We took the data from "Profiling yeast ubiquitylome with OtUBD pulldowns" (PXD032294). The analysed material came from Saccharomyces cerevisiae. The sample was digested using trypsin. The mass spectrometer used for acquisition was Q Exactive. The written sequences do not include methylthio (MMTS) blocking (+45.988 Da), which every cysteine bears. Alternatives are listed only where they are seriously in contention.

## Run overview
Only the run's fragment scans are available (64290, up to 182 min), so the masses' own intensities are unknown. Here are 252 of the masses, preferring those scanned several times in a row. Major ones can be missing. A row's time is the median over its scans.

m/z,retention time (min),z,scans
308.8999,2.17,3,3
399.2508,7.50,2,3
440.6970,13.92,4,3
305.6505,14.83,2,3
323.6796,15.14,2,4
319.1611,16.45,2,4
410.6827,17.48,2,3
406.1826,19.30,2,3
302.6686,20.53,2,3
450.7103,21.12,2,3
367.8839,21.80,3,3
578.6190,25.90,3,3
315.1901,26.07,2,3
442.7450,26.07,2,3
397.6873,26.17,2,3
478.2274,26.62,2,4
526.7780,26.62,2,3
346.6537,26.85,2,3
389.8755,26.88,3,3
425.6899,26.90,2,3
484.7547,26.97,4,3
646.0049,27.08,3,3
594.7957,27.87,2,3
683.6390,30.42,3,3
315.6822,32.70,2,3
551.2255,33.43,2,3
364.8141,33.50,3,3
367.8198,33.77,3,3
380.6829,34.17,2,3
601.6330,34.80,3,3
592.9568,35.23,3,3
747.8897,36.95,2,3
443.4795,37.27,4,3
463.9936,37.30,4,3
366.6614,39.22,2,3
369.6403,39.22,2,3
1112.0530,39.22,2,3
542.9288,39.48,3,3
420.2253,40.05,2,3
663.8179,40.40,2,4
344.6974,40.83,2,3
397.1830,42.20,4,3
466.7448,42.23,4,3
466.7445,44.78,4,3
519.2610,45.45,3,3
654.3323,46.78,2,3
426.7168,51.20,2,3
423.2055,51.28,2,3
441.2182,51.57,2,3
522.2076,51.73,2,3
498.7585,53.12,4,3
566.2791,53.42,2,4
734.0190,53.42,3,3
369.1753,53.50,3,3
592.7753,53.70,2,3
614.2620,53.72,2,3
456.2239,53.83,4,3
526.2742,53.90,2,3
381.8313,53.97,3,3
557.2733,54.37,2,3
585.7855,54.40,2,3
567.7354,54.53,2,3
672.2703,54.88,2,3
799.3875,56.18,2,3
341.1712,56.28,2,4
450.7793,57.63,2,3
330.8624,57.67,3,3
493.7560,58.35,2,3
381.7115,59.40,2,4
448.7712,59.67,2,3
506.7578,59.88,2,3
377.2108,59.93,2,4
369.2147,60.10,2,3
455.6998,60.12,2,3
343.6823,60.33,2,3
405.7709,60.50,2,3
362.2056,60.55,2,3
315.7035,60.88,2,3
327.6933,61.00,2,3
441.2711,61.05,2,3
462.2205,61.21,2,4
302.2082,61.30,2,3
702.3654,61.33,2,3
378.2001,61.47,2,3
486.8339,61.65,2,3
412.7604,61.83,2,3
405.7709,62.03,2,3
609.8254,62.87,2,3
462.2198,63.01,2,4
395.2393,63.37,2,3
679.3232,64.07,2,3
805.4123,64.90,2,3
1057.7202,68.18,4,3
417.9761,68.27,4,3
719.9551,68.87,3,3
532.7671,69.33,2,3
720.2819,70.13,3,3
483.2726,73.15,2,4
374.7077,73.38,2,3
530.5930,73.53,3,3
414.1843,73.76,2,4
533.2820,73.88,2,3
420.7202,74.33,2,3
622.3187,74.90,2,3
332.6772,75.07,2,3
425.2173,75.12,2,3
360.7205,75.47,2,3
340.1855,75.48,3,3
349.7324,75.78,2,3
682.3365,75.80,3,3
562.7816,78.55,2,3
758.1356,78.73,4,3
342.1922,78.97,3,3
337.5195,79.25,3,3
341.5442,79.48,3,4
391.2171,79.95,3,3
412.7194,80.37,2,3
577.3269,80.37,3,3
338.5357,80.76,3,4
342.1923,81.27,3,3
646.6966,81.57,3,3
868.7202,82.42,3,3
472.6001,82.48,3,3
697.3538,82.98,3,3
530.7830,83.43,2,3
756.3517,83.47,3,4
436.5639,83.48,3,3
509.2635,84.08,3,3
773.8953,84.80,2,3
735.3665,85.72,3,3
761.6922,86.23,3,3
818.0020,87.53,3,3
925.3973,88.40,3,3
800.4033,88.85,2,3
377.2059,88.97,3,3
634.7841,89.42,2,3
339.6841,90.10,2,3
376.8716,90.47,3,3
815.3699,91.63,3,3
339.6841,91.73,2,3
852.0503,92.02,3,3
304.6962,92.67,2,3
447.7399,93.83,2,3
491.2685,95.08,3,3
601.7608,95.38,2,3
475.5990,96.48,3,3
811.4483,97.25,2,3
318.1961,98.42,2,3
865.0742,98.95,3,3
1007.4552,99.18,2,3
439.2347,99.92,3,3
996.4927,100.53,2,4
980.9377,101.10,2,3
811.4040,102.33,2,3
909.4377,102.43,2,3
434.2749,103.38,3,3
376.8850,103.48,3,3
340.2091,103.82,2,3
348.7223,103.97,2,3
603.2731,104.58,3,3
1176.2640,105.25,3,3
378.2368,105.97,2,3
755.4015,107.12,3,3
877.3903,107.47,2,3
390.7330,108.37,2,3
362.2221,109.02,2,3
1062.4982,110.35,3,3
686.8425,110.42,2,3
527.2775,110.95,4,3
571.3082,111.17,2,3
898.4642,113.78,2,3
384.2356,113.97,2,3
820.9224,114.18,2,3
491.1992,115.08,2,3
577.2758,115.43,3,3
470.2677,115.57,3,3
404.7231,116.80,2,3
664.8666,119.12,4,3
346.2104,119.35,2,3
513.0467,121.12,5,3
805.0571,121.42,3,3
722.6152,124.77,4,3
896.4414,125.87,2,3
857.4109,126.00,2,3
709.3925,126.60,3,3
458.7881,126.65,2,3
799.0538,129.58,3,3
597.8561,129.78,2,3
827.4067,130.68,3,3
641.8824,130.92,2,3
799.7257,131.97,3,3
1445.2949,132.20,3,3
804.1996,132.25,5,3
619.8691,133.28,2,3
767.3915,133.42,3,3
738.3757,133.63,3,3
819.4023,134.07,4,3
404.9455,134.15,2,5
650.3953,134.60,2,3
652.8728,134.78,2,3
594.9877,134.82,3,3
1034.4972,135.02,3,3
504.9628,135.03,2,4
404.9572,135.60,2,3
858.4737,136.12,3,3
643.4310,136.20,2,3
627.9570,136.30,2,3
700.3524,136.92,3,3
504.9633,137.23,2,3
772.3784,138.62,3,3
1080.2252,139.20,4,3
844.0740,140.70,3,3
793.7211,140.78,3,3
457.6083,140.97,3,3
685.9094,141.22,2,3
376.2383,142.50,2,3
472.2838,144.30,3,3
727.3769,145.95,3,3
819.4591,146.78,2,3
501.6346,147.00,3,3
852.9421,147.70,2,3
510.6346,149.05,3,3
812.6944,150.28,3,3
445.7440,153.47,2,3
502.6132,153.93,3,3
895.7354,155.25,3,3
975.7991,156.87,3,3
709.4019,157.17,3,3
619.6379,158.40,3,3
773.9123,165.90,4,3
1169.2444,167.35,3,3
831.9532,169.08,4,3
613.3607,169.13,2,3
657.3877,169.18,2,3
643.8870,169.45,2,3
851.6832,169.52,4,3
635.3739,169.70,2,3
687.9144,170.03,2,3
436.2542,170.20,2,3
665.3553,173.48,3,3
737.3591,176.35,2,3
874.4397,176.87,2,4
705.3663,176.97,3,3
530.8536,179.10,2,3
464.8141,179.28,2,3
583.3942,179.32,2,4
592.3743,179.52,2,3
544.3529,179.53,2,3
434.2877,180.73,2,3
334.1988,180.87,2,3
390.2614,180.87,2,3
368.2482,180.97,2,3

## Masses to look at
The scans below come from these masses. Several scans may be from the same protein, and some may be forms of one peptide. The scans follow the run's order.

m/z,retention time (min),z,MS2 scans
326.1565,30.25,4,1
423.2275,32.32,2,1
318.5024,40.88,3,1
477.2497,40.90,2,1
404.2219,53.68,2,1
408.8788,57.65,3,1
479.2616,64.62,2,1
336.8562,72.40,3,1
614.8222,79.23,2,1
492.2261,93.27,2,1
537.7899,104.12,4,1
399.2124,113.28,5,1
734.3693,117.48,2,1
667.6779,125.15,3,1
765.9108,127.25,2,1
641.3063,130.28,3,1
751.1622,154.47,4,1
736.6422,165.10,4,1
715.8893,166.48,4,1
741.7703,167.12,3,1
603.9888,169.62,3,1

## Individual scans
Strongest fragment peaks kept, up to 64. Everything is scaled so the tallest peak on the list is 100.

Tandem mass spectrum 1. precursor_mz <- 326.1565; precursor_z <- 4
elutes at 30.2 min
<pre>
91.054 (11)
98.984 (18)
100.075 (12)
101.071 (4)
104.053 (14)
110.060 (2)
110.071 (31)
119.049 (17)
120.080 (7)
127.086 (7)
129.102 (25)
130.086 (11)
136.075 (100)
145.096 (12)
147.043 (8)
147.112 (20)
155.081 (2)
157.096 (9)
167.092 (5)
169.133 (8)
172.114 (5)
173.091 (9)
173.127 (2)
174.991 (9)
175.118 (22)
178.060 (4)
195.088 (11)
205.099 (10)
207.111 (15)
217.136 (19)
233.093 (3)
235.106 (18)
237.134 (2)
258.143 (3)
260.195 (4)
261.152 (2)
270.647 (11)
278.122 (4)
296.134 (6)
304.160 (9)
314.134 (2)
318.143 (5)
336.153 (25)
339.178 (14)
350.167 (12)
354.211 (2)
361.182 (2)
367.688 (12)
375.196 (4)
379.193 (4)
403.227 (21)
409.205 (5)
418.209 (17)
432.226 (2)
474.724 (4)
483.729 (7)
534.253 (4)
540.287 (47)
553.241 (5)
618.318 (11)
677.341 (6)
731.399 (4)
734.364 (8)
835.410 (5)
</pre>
Match: YATMTGHHVER 99%
Protein: Isoleucine--tRNA ligase, cytoplasmic (ILS1, P09436)
Ions assigned: immonium Y at 136.08, y4+ at 540.29, immonium H at 110.07, b3+ at 336.15, y1+ at 175.12, y3+ at 403.23, b2+ at 235.11, y7++ at 418.21, a2+ at 207.11, immonium M at 104.05, y5++ at 339.18, internal-AT-CO at 145.10, y6++ at 367.69, internal-GH at 195.09, y4++ at 270.65, internal-TM-CO at 205.10, y2+ at 304.16, internal-AT at 173.09, y6+ at 734.36, y8++ at 483.73, y5+ at 677.34, internal-TGH at 296.13, b3-H2O+ at 318.14, y7-H2O++ at 409.21, internal-GH-CO at 167.09, y7+ at 835.41, y8-H2O++ at 474.72, internal-TGH-H2O at 278.12, y9++ at 534.25, internal-TM at 233.09, internal-HV at 237.13, internal-AT-H2O at 155.08

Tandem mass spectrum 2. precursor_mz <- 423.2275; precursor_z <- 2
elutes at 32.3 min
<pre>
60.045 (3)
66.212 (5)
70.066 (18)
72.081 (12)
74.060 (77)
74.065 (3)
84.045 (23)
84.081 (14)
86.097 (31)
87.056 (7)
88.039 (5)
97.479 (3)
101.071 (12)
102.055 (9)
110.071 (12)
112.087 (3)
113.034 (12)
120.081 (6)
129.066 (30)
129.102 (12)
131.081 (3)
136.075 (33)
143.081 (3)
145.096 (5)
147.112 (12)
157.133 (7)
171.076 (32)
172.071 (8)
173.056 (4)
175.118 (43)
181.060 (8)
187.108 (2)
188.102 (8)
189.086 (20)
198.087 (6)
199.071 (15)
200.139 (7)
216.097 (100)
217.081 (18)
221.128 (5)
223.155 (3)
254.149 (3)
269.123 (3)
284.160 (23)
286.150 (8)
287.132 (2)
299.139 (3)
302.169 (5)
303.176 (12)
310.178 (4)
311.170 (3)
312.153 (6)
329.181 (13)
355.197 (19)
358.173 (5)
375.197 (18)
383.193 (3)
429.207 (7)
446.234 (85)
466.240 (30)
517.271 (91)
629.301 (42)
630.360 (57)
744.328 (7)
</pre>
Match: TNLAAAER 99%
Protein: V-type proton ATPase subunit C (VMA5, P31412)
Ions assigned: b2+ at 216.10, y5+ at 517.27, y4+ at 446.23, a1+ at 74.06, y6+ at 630.36, y1+ at 175.12, immonium L/I at 86.10, immonium E-H2O at 84.05, y3+ at 375.20, b2-NH3+ at 199.07, b3+ at 329.18, immonium E at 102.06, a2+ at 188.10, y2-H2O+ at 286.15, y4-NH3+ at 429.21, immonium N at 87.06, b2-H2O+ at 198.09, b3-NH3+ at 312.15, y3-NH3+ at 358.17, internal-AA at 143.08, immonium R-NH3 at 112.09, b3-H2O+ at 311.17, b4-NH3+ at 383.19, y2-NH3+ at 287.13

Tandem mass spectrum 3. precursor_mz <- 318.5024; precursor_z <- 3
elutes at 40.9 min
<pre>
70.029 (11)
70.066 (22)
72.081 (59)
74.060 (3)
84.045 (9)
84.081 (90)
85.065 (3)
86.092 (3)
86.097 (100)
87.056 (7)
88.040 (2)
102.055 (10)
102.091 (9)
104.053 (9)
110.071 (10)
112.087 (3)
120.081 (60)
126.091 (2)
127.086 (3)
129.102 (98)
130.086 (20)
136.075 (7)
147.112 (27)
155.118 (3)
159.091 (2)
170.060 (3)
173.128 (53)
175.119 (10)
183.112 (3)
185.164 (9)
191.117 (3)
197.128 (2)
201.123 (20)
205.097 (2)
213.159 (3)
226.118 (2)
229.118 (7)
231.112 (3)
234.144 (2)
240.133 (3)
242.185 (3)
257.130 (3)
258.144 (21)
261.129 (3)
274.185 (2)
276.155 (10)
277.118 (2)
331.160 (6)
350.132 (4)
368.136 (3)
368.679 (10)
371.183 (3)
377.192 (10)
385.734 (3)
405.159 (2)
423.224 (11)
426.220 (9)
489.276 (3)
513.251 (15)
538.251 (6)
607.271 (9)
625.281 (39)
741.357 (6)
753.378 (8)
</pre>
Match: SLKSDFEK 99%
Protein: V-type proton ATPase subunit C (VMA5, P31412)
Ions assigned: immonium L/I at 86.10, y1-H2O+ at 129.10, immonium K-NH3 at 84.08, immonium F at 120.08, a2+ at 173.13, y5+ at 625.28, y1+ at 147.11, y2-H2O+ at 258.14, b2+ at 201.12, y1-NH3+ at 130.09, y3+ at 423.22, y6-NH3++ at 368.68, y6++ at 377.19, immonium E at 102.06, y2+ at 276.16, immonium E-H2O at 84.05, y5-H2O+ at 607.27, y6+ at 753.38, y4+ at 538.25, b6-NH3++ at 331.16, internal-SDF at 350.13, b2-H2O+ at 183.11, y1++ at 74.06, internal-LK at 242.19, immonium D at 88.04, internal-FE at 277.12

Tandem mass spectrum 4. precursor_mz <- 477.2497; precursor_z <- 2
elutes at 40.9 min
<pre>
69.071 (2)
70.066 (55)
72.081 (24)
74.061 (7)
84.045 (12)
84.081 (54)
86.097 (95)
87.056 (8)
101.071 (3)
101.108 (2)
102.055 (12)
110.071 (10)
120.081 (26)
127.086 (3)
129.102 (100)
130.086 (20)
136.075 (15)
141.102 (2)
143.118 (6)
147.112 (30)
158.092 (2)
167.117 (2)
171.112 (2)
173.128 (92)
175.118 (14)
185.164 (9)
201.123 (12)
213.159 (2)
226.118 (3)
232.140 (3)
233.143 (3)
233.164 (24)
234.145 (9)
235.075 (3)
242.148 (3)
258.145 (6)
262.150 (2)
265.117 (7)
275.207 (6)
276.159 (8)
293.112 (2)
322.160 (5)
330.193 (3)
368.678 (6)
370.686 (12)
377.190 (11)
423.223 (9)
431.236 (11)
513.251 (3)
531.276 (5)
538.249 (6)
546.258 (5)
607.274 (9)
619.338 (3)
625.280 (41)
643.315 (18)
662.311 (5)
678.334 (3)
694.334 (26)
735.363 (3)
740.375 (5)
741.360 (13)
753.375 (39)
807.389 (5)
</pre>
Same neutral mass as scan 3, at another charge and at about the same time. Recurring here: scan 3's b2+, y1+, y3+, y4+, y5+, y6+ and y6++.
Match: SLKSDFEK 99%
Protein: V-type proton ATPase subunit C (VMA5, P31412)
Ions assigned: y1-H2O+ at 129.10, immonium L/I at 86.10, a2+ at 173.13, immonium K-NH3 at 84.08, y5+ at 625.28, y6+ at 753.38, y1+ at 147.11, immonium F at 120.08, y1-NH3+ at 130.09, b2+ at 201.12, immonium E-H2O at 84.05, immonium E at 102.06, y6++ at 377.19, y3+ at 423.22, y5-H2O+ at 607.27, y2-H2O+ at 258.15, y6-NH3++ at 368.68, y4+ at 538.25, b7+ at 807.39, b5+ at 531.28, y6-H2O+ at 735.36, immonium K at 101.11

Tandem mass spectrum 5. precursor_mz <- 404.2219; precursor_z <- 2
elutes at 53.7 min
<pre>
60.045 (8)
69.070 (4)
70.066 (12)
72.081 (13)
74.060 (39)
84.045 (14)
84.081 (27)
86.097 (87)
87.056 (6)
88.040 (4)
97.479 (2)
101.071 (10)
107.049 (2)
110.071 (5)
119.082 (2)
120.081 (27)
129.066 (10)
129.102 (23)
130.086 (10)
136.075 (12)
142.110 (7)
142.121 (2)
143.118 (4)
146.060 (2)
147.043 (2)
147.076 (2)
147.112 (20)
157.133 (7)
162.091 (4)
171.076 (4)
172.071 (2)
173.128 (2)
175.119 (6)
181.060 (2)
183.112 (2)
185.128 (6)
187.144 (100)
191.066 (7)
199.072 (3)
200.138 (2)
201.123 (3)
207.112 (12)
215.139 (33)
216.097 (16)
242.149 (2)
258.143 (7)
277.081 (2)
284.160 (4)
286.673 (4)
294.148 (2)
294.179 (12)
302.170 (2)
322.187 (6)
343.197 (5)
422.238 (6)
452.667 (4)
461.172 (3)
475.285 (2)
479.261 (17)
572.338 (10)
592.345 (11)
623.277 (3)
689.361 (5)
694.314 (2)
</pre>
Match: TNLGGAFK 99%
Protein: Eukaryotic translation initiation factor 3 subunit J (HCR1, Q05775)
Ions assigned: immonium L/I at 86.10, a1+ at 74.06, immonium F at 120.08, immonium K-NH3 at 84.08, y1-H2O+ at 129.10, y1+ at 147.11, y5+ at 479.26, b2+ at 216.10, y2+ at 294.18, y6+ at 592.35, y1-NH3+ at 130.09, immonium N at 87.06, y4+ at 422.24, y7-NH3+ at 689.36, b2-NH3+ at 199.07

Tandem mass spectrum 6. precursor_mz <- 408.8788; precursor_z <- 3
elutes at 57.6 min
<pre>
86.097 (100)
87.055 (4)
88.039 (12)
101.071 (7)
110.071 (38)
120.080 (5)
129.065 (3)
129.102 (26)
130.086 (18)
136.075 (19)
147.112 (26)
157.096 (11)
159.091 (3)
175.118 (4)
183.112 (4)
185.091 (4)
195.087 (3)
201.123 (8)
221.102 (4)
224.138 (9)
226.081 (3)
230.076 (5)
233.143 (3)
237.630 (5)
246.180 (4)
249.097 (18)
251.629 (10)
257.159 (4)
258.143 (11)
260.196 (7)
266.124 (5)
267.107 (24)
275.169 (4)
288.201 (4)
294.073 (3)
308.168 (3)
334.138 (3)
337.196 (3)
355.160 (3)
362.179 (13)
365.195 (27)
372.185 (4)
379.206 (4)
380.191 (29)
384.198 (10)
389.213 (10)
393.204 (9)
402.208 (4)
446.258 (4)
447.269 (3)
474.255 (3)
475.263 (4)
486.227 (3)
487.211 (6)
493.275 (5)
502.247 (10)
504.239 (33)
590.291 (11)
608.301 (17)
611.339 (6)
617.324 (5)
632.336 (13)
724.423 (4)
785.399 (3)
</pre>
Match: EHLIDIDNQK 99%
Protein: Myosin-2 (MYO2, P19524)
Ions assigned: immonium L/I at 86.10, immonium H at 110.07, y4+ at 504.24, b3+ at 380.19, y1-H2O+ at 129.10, y1+ at 147.11, b2+ at 267.11, b2-H2O+ at 249.10, y1-NH3+ at 130.09, b5+ at 608.30, b3-H2O+ at 362.18, immonium D at 88.04, b5-H2O+ at 590.29, y2-NH3+ at 258.14, y3+ at 389.21, immonium Q at 101.07, y4-NH3+ at 487.21, y5+ at 617.32, internal-DN at 230.08, b4+ at 493.28, y3-NH3+ at 372.19, y2-H2O+ at 257.16, immonium N at 87.06, b4-H2O+ at 475.26, y2+ at 275.17, y4-H2O+ at 486.23

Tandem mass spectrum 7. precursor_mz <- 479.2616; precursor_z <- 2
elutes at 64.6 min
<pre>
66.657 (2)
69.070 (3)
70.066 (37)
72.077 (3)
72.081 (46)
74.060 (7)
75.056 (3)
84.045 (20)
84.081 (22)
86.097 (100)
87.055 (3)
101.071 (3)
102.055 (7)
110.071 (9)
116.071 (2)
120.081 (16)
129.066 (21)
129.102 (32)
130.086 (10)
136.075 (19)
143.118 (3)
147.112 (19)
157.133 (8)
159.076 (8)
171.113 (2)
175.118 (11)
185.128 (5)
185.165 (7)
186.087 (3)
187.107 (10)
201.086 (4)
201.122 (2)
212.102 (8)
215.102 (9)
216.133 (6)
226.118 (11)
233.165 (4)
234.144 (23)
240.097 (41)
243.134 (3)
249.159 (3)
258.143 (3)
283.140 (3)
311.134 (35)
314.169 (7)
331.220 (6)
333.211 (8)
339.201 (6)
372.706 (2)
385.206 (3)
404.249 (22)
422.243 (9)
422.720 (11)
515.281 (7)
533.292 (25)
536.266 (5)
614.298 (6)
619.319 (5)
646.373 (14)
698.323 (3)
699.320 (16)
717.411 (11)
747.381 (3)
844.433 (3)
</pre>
Match: IPQINMNK 45%
Protein: LAS seventeen-binding protein 5 (LSB5, P25369), if the peptide is right
Ions assigned: immonium L/I at 86.10, immonium P at 70.07, y1-H2O+ at 129.10, immonium K-NH3 at 84.08, immonium Q-NH3 at 84.05, y1+ at 147.11, y7++ at 422.72, y1-NH3+ at 130.09, b3+ at 339.20, y5+ at 619.32, internal-PQINMN at 698.32, immonium Q at 101.07, immonium N at 87.06, y6+ at 747.38, y7+ at 844.43

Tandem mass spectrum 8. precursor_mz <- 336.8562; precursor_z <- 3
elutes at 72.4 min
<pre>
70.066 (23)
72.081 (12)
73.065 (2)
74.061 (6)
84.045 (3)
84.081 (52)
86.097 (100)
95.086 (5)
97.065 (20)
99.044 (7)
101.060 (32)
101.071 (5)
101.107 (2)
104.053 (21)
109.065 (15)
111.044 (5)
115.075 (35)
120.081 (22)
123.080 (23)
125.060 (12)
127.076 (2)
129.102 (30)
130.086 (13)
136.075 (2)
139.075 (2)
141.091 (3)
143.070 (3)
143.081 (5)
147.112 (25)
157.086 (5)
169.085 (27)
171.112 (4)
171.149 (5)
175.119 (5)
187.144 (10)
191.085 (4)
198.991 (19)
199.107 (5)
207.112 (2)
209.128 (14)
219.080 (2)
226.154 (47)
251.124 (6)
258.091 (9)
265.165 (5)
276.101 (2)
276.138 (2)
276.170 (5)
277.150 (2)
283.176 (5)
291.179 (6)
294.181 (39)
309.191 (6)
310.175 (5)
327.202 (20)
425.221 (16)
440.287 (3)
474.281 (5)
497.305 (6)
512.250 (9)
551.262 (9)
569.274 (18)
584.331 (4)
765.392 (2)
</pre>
Match: KPTLGSMFK 98%
Protein: Myosin-2 (MYO2, P19524) (or a close relative)
Ions assigned: immonium L/I at 86.10, immonium K-NH3 at 84.08, b2+ at 226.15, y2+ at 294.18, y1-H2O+ at 129.10, y1+ at 147.11, immonium P at 70.07, immonium F at 120.08, immonium M at 104.05, b3+ at 327.20, y5+ at 569.27, y3+ at 425.22, b2-NH3+ at 209.13, y1-NH3+ at 130.09, y4+ at 512.25, y5-H2O+ at 551.26, internal-GSM-H2O at 258.09, y1++ at 74.06, b3-H2O+ at 309.19, b5+ at 497.31, b3-NH3+ at 310.18, internal-PT at 199.11, y2-H2O+ at 276.17, internal-SM-CO at 191.09, internal-LG at 171.11, b4+ at 440.29, y7-H2O+ at 765.39, y5-H2O++ at 276.14, a1+ at 101.11, internal-GSM at 276.10, y2-NH3+ at 277.15, internal-SM at 219.08

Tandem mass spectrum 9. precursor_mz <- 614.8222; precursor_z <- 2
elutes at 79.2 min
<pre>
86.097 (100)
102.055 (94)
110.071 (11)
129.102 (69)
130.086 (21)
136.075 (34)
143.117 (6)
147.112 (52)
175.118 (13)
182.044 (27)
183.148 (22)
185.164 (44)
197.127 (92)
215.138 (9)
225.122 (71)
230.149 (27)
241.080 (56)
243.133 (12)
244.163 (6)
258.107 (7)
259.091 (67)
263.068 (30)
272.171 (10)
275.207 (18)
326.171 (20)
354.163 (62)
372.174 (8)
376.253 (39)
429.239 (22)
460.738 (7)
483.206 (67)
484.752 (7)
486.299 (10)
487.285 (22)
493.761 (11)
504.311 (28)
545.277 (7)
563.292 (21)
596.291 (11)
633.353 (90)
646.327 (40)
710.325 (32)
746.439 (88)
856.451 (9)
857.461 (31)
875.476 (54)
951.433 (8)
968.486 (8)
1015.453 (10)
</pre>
Match: [Gln->pyro-Glu]-QLEELEQTKK 99%
Protein: Myosin-2 (MYO2, P19524)
Ions assigned: immonium L/I at 86.10, immonium E at 102.06, a2+ at 197.13, y5+ at 633.35, y6+ at 746.44, b2+ at 225.12, y1-H2O+ at 129.10, internal-EE at 259.09, b4+ at 483.21, b3+ at 354.16, internal-EE-H2O at 241.08, y7+ at 875.48, y1+ at 147.11, y3+ at 376.25, y7-H2O+ at 857.46, y4+ at 504.31, internal-TK at 230.15, y7-H2O++ at 429.24, y4-NH3+ at 487.29, y1-NH3+ at 130.09, a3+ at 326.17, y2+ at 275.21, internal-LE at 243.13, y8-H2O++ at 493.76, b5+ at 596.29, y4-H2O+ at 486.30, internal-LE-CO at 215.14, internal-LEE at 372.17, internal-EQ at 258.11

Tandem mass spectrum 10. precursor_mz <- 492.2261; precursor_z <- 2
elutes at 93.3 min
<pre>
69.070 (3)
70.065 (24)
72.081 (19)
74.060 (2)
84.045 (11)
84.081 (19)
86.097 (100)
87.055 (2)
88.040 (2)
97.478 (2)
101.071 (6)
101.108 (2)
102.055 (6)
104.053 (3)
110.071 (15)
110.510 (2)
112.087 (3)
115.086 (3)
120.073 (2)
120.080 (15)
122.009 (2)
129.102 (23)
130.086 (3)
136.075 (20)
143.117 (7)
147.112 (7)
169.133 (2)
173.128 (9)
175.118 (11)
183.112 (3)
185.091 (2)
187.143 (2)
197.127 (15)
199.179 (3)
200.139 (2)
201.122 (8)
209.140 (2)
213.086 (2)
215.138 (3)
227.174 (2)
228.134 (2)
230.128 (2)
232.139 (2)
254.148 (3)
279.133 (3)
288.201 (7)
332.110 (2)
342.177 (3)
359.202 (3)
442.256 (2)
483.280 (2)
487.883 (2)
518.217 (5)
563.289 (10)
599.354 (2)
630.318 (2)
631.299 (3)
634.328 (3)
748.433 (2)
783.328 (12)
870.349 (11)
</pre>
Match: ISCAGFPSR 99%
Protein: Myosin-2 (MYO2, P19524) (or a close relative)
Ions assigned: immonium L/I at 86.10, immonium P at 70.07, immonium F at 120.08, y7+ at 783.33, y1+ at 175.12, y8+ at 870.35, y5+ at 563.29, a2+ at 173.13, b2+ at 201.12, y3+ at 359.20, y6+ at 634.33, y3-NH3+ at 342.18, b2-H2O+ at 183.11, immonium R-NH3 at 112.09, b3-H2O+ at 332.11, internal-PS at 185.09

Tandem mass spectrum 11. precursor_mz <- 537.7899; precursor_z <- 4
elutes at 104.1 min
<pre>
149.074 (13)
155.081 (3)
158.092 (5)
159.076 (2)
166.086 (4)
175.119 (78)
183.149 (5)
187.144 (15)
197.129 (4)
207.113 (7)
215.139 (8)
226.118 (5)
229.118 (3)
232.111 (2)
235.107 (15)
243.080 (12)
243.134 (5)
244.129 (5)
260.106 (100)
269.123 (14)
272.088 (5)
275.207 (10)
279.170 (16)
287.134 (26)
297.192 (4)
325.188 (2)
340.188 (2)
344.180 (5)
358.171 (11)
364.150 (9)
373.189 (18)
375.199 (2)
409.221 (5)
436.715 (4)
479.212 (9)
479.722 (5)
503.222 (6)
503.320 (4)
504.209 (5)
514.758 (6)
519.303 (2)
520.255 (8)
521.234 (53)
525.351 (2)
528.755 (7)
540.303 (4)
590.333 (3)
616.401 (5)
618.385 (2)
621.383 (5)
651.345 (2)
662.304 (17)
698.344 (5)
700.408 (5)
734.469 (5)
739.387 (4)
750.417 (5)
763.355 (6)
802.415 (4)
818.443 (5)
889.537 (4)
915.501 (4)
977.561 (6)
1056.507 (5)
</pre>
Match: RFGWDTHGVPIEHIIDKK 90%
Protein: Isoleucine--tRNA ligase, cytoplasmic (ILS1, P09436)
Ions assigned: b5+ at 662.30, y2+ at 275.21, b8++ at 479.21, b9++ at 528.76, y8-H2O+ at 977.56, b6+ at 763.36, b9+ at 1056.51, b12++ at 698.34, y5+ at 616.40, y4+ at 503.32

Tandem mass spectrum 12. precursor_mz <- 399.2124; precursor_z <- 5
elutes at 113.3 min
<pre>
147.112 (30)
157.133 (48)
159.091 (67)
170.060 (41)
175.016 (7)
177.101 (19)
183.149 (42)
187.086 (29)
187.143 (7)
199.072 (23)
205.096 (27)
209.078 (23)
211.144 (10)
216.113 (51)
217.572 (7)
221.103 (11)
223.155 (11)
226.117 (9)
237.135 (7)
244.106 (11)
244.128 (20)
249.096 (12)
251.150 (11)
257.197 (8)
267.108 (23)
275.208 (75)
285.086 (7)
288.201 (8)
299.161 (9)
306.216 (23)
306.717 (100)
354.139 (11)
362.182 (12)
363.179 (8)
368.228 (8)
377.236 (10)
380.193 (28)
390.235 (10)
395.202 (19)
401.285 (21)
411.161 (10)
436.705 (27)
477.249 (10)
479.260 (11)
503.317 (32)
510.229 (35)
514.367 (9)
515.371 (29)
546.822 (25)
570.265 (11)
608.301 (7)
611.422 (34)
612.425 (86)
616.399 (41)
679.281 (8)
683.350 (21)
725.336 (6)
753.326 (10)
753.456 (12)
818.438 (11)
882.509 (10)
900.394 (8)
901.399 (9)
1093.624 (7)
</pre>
Against scan 11, this peptide measures about 156.10 Da lighter. The peaks in common include scan 11's y2+, y4+ and y5+. Shifted by that mass: scan 11's b9+ to 900.39 (b8+ here).
Match: FGWDTHGVPIEHIIDKK 99%
Protein: Isoleucine--tRNA ligase, cytoplasmic (ILS1, P09436)
Ions assigned: y2+ at 275.21, immonium W at 159.09, y5+ at 616.40, y4+ at 503.32, y1+ at 147.11, b2-H2O+ at 187.09, internal-IEH at 380.19, b2+ at 205.10, y9++ at 546.82, a2+ at 177.10, internal-THGV at 395.20, internal-IEH-H2O at 362.18, y6+ at 753.46, internal-HIID at 479.26, internal-DTH at 354.14, y7+ at 882.51, y3+ at 390.24, internal-DTHG at 411.16, y6++ at 377.24, a3+ at 363.18, y6-H2O++ at 368.23, y2-H2O+ at 257.20, b8+ at 900.39

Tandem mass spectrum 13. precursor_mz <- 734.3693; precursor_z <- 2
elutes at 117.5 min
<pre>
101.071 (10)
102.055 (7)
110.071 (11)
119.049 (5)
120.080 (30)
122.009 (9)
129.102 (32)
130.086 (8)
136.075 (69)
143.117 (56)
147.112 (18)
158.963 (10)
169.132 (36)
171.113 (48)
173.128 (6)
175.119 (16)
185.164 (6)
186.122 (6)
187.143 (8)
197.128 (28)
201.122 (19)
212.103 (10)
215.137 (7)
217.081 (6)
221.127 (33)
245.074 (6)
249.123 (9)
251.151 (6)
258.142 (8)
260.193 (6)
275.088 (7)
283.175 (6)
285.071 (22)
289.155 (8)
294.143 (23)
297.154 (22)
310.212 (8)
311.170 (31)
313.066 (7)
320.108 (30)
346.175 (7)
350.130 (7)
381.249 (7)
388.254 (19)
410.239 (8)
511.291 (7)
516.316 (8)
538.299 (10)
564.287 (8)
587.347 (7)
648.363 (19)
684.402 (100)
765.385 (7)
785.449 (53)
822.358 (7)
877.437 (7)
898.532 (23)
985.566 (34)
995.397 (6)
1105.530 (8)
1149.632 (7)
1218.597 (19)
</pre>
Match: GICYSLTPAQLQK 99%
Protein: Myosin-2 (MYO2, P19524)
Ions assigned: y6+ at 684.40, immonium Y at 136.08, a2+ at 143.12, y7+ at 785.45, b2+ at 171.11, y9+ at 985.57, y1-H2O+ at 129.10, b3+ at 320.11, internal-LT-H2O at 197.13, y8+ at 898.53, internal-CY-CO at 285.07, internal-PAQ at 297.15, internal-SL at 201.12, y3+ at 388.25, y1+ at 147.11, immonium Q at 101.07, internal-PAQLQ at 538.30, y4+ at 516.32, internal-PAQL at 410.24, internal-LT-CO at 187.14, y1-NH3+ at 130.09, y2-NH3+ at 258.14, internal-CY at 313.07, y5+ at 587.35, internal-LT at 215.14, internal-SL-CO at 173.13

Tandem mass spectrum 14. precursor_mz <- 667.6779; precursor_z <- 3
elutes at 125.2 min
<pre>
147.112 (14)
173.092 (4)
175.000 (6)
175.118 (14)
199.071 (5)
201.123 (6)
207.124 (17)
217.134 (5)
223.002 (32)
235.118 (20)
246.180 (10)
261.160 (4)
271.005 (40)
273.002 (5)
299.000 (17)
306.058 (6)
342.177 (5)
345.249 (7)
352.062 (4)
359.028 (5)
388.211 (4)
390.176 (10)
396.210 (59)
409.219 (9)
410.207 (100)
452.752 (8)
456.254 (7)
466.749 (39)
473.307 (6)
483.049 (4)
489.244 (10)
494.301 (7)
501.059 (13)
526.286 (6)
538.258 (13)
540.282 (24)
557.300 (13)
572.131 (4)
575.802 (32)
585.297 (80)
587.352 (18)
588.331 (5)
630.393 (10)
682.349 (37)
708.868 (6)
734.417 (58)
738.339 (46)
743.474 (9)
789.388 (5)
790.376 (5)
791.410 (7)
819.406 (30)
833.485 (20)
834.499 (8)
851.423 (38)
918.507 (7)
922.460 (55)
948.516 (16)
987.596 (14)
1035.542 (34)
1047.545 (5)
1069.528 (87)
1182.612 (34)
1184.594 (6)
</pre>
Match: RGELEPHLFAIAEEAYR 99%
Protein: Myosin-2 (MYO2, P19524)
Ions assigned: b7++ at 410.21, y9+ at 1069.53, b5+ at 585.30, y8+ at 922.46, y6+ at 738.34, b8++ at 466.75, y7+ at 851.42, b6+ at 682.35, y10+ at 1182.61, b10++ at 575.80, b7+ at 819.41, b9++ at 540.28, internal-PH at 235.12, internal-PH-CO at 207.12, y1+ at 175.12, a5+ at 557.30, y4+ at 538.26, y3+ at 409.22, b4+ at 456.25, a7+ at 791.41, y12++ at 708.87, internal-LF at 261.16

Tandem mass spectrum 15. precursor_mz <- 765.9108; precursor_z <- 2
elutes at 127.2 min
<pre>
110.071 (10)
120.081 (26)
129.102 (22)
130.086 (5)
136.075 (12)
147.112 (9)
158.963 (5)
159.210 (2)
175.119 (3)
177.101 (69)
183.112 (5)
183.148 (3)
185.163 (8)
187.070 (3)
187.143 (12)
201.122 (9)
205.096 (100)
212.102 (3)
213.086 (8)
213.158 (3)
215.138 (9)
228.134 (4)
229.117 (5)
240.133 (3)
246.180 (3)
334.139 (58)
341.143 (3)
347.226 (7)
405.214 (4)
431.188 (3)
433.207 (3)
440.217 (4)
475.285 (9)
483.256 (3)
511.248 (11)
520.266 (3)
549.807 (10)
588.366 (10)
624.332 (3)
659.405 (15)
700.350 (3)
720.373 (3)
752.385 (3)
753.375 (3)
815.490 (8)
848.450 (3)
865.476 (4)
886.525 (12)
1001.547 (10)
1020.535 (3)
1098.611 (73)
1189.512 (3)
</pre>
Match: GFEVPDAGVAIQLSK 99%
Protein: Myosin-2 (MYO2, P19524)
Ions assigned: b2+ at 205.10, y11+ at 1098.61, a2+ at 177.10, b3+ at 334.14, immonium F at 120.08, y1-H2O+ at 129.10, y6+ at 659.41, y9+ at 886.53, internal-PDAGVA at 511.25, y10+ at 1001.55, y11++ at 549.81, y5+ at 588.37, y1+ at 147.11, y4+ at 475.29, internal-LS at 201.12, internal-PD at 213.09, y8+ at 815.49, y3+ at 347.23, internal-EV at 229.12, internal-LS-H2O at 183.11, y1-NH3+ at 130.09, internal-AGV at 228.13, internal-DA at 187.07, internal-PDAG at 341.14, b4+ at 433.21

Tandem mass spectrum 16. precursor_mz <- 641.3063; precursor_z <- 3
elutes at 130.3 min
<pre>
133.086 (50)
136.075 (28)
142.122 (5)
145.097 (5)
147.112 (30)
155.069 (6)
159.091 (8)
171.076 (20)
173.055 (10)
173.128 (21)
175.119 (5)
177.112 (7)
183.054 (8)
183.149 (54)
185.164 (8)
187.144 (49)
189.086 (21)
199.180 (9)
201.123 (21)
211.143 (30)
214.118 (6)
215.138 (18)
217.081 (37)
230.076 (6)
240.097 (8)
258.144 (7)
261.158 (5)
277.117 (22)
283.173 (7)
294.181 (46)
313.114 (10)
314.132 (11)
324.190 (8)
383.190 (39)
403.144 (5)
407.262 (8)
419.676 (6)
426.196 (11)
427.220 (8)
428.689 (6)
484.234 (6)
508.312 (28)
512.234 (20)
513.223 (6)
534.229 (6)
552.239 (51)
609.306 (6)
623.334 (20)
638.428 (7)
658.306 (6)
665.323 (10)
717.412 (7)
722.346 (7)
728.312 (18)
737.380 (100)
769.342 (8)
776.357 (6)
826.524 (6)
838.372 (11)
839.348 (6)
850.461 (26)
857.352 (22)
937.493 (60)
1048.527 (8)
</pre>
Match: TDPIGDEEQSINDTIFK 99%
Protein: Isoleucine--tRNA ligase, cytoplasmic (ILS1, P09436)
Ions assigned: y6+ at 737.38, y8+ at 937.49, internal-PI-CO at 183.15, internal-TI-CO at 187.14, y2+ at 294.18, internal-DPIG at 383.19, b2+ at 217.08, y1+ at 147.11, internal-PI at 211.14, y4+ at 508.31, y7+ at 850.46, b8+ at 857.35, internal-SI-CO at 173.13, a2+ at 189.09, internal-SI at 201.12, internal-PIGDE at 512.23, y5+ at 623.33, internal-TI at 215.14, b7+ at 728.31, b3+ at 314.13, internal-GD at 173.06, y9-NH3+ at 1048.53, b4+ at 427.22, y3+ at 407.26, b5+ at 484.23, b8-H2O+ at 839.35, internal-ND at 230.08, internal-IF at 261.16

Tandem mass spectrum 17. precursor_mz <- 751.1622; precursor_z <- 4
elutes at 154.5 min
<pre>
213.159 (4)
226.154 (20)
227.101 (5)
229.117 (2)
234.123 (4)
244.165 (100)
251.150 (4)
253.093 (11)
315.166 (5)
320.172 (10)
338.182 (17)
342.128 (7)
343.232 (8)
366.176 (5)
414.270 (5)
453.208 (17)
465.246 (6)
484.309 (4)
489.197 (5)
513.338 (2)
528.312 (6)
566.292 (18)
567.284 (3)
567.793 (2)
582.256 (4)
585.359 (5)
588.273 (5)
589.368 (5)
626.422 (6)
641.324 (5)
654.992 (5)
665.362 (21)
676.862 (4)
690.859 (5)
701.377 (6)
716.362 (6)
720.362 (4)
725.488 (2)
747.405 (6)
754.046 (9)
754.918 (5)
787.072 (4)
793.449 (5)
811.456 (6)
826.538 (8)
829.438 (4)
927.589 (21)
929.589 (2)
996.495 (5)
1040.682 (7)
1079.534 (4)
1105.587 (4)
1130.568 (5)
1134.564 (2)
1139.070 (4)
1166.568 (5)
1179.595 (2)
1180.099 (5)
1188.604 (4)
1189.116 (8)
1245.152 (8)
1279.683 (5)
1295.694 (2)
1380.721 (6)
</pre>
Match: SLHDIVKPEDFVLN[Deamidated]SEHLTTVLVAVPK 90%
Protein: V-type proton ATPase subunit C (VMA5, P31412)
Ions assigned: y2+ at 244.17, b6+ at 665.36, y9+ at 927.59, y2-H2O+ at 226.15, b5+ at 566.29, b3+ at 338.18, b4+ at 453.21, internal-HD at 253.09, b3-H2O+ at 320.17, b22++ at 1245.15, y8+ at 826.54, y3+ at 343.23, b21++ iso1 at 1189.12, internal-PED at 342.13, internal-HDIV at 465.25, y15++ at 811.46, b12+ at 1380.72, b13++ at 747.41, y6+ at 626.42, y11++ at 589.37, b7+ at 793.45, internal-PE at 227.10, internal-LHD at 366.18, y14++ at 754.92, b12++ at 690.86, y4+ at 414.27, internal-PEDF at 489.20, b11++ at 641.32, b21-NH3++ at 1180.10, b20-NH3++ at 1130.57, b19-H2O++ at 1079.53, internal-LH at 251.15, b21++ at 1188.60, internal-IV at 213.16, b20++ at 1139.07, internal-DI at 229.12, b21-H2O++ at 1179.60, b10++ at 567.79, y5+ at 513.34, y7+ at 725.49

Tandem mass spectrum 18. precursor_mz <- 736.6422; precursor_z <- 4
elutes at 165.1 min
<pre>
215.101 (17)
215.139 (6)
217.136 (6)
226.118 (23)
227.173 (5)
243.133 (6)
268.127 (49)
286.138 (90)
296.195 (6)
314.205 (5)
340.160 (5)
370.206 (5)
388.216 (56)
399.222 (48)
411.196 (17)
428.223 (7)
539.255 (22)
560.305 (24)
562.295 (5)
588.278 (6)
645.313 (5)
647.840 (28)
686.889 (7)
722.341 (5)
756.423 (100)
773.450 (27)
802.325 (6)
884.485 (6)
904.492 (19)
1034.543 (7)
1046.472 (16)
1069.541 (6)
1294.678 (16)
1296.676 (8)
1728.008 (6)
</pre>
Match: [Acetyl]-ATALYTANDFILISLPQNAQPVTAPGSK 90%
Protein: V-type proton ATPase subunit C (VMA5, P31412)
Ions assigned: y8+ at 756.42, b3+ at 286.14, y4+ at 388.22, b3-H2O+ at 268.13, b4+ at 399.22, y13++ at 647.84, y6+ at 560.31, internal-PQ at 226.12, internal-PQNAQ at 539.26, b2+ at 215.10, internal-PQNA at 411.20, y13+ at 1294.68, y9+ at 884.49, internal-LIS-H2O at 296.20, b5+ at 562.30, b6-H2O+ at 645.31, internal-IL at 227.17, internal-PQN at 340.16, y4-H2O+ at 370.21, internal-LIS at 314.21

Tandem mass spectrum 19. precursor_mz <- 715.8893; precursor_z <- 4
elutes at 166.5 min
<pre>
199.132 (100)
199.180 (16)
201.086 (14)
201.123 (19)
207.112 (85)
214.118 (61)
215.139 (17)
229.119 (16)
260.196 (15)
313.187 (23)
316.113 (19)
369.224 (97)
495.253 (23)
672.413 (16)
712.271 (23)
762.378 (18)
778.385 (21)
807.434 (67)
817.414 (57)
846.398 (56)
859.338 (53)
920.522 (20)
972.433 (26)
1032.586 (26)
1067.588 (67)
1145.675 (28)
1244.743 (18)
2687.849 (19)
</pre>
Match: NVVPASASVIAEDAEYVLFNVHLFKK 60%
Protein: V-type proton ATPase subunit C (VMA5, P31412), if the peptide is right
Ions assigned: b9-H2O+ at 807.43, b2+ at 214.12, y9+ at 1145.68, y8+ at 1032.59, b3+ at 313.19, b10-H2O+ at 920.52, internal-AED at 316.11, y10+ at 1244.74, y5+ at 672.41

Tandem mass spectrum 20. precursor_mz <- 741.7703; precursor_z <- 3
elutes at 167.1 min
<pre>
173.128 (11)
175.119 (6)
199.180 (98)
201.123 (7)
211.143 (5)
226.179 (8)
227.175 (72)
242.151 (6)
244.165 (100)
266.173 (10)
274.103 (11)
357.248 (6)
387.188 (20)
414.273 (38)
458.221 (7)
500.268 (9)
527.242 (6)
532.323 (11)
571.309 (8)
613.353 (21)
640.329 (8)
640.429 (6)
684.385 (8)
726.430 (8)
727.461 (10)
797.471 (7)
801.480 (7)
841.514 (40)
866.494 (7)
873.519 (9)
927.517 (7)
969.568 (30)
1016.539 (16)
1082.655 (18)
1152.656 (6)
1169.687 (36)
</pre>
Match: LIISDALASAVSLQNSLIGLPK 99%
Protein: LAS seventeen-binding protein 5 (LSB5, P25369)
Ions assigned: y2+ at 244.17, a2+ at 199.18, b2+ at 227.18, y8+ at 841.51, y4+ at 414.27, y11+ at 1169.69, y9+ at 969.57, b6+ at 613.35, internal-ISDA at 387.19, y10+ at 1082.66, internal-SDA at 274.10, internal-IS-CO at 173.13, y7+ at 727.46, b7+ at 726.43, b9-H2O+ at 866.49, internal-IS at 201.12, b8+ at 797.47, y11-NH3+ at 1152.66, y3+ at 357.25, y6+ at 640.43, internal-LQ at 242.15, internal-LP at 211.14

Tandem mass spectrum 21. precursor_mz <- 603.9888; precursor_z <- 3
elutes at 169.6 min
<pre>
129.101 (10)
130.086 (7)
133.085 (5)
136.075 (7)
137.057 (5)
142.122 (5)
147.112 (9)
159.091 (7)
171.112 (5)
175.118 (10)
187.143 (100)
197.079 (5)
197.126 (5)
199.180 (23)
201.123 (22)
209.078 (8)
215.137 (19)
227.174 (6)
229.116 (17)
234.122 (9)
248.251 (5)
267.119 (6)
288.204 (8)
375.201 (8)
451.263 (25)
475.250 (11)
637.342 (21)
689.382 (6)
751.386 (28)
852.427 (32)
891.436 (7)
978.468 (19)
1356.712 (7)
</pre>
Match: LLNFIDELTNWYIR 99%
Protein: Isoleucine--tRNA ligase, cytoplasmic (ILS1, P09436)
Ions assigned: y6+ at 852.43, y5+ at 751.39, y3+ at 451.26, a2+ at 199.18, y4+ at 637.34, y1+ at 175.12, y2+ at 288.20, internal-LNF at 375.20, immonium Y at 136.08, immonium W at 159.09, b2+ at 227.17

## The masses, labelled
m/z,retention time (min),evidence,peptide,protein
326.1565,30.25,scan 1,YATMTGHHVER,ILS1
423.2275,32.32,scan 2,TNLAAAER,VMA5
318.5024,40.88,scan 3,SLKSDFEK,VMA5
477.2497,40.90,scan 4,SLKSDFEK,VMA5
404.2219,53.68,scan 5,TNLGGAFK,HCR1
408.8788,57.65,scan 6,EHLIDIDNQK,MYO2
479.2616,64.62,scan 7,IPQINMNK (only a guess),"LSB5, if the peptide is right"
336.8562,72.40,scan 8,KPTLGSMFK,MYO2 (or a close relative)
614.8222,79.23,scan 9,[Gln->pyro-Glu]-QLEELEQTKK,MYO2
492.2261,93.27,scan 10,ISCAGFPSR,MYO2 (or a close relative)
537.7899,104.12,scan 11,RFGWDTHGVPIEHIIDKK,ILS1
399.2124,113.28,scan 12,FGWDTHGVPIEHIIDKK,ILS1
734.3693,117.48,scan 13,GICYSLTPAQLQK,MYO2
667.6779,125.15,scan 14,RGELEPHLFAIAEEAYR,MYO2
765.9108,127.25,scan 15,GFEVPDAGVAIQLSK,MYO2
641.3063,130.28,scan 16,TDPIGDEEQSINDTIFK,ILS1
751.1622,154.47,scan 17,SLHDIVKPEDFVLN[Deamidated]SEHLTTVLVAVPK,VMA5
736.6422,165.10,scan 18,[Acetyl]-ATALYTANDFILISLPQNAQPVTAPGSK,VMA5
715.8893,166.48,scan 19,NVVPASASVIAEDAEYVLFNVHLFKK (uncertain),"VMA5, if the peptide is right"
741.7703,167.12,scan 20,LIISDALASAVSLQNSLIGLPK,LSB5
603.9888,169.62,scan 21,LLNFIDELTNWYIR,ILS1

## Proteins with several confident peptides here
- Scans 1, 11, 12, 16 and 21: 5 peptides of Isoleucine--tRNA ligase, cytoplasmic (ILS1, P09436). These scans cover residues 70-98, 723-736 and 1050-1066 of its 1072 residues.
- Scans 2, 3, 4, 17 and 18: 4 peptides of V-type proton ATPase subunit C (VMA5, P31412). These scans cover residues 2-29, 157-164 and 174-208 of its 392 residues. Scan 19 may belong here too.
- Scans 6, 8, 9, 10, 13, 14 and 15: 7 peptides of Myosin-2 (MYO2, P19524). These scans cover residues 133-149, 640-648, 700-708, 991-1000, 1045-1054, 1181-1195 and 1461-1473 of its 1574 residues. 2 of the peptides could also come from a close relative.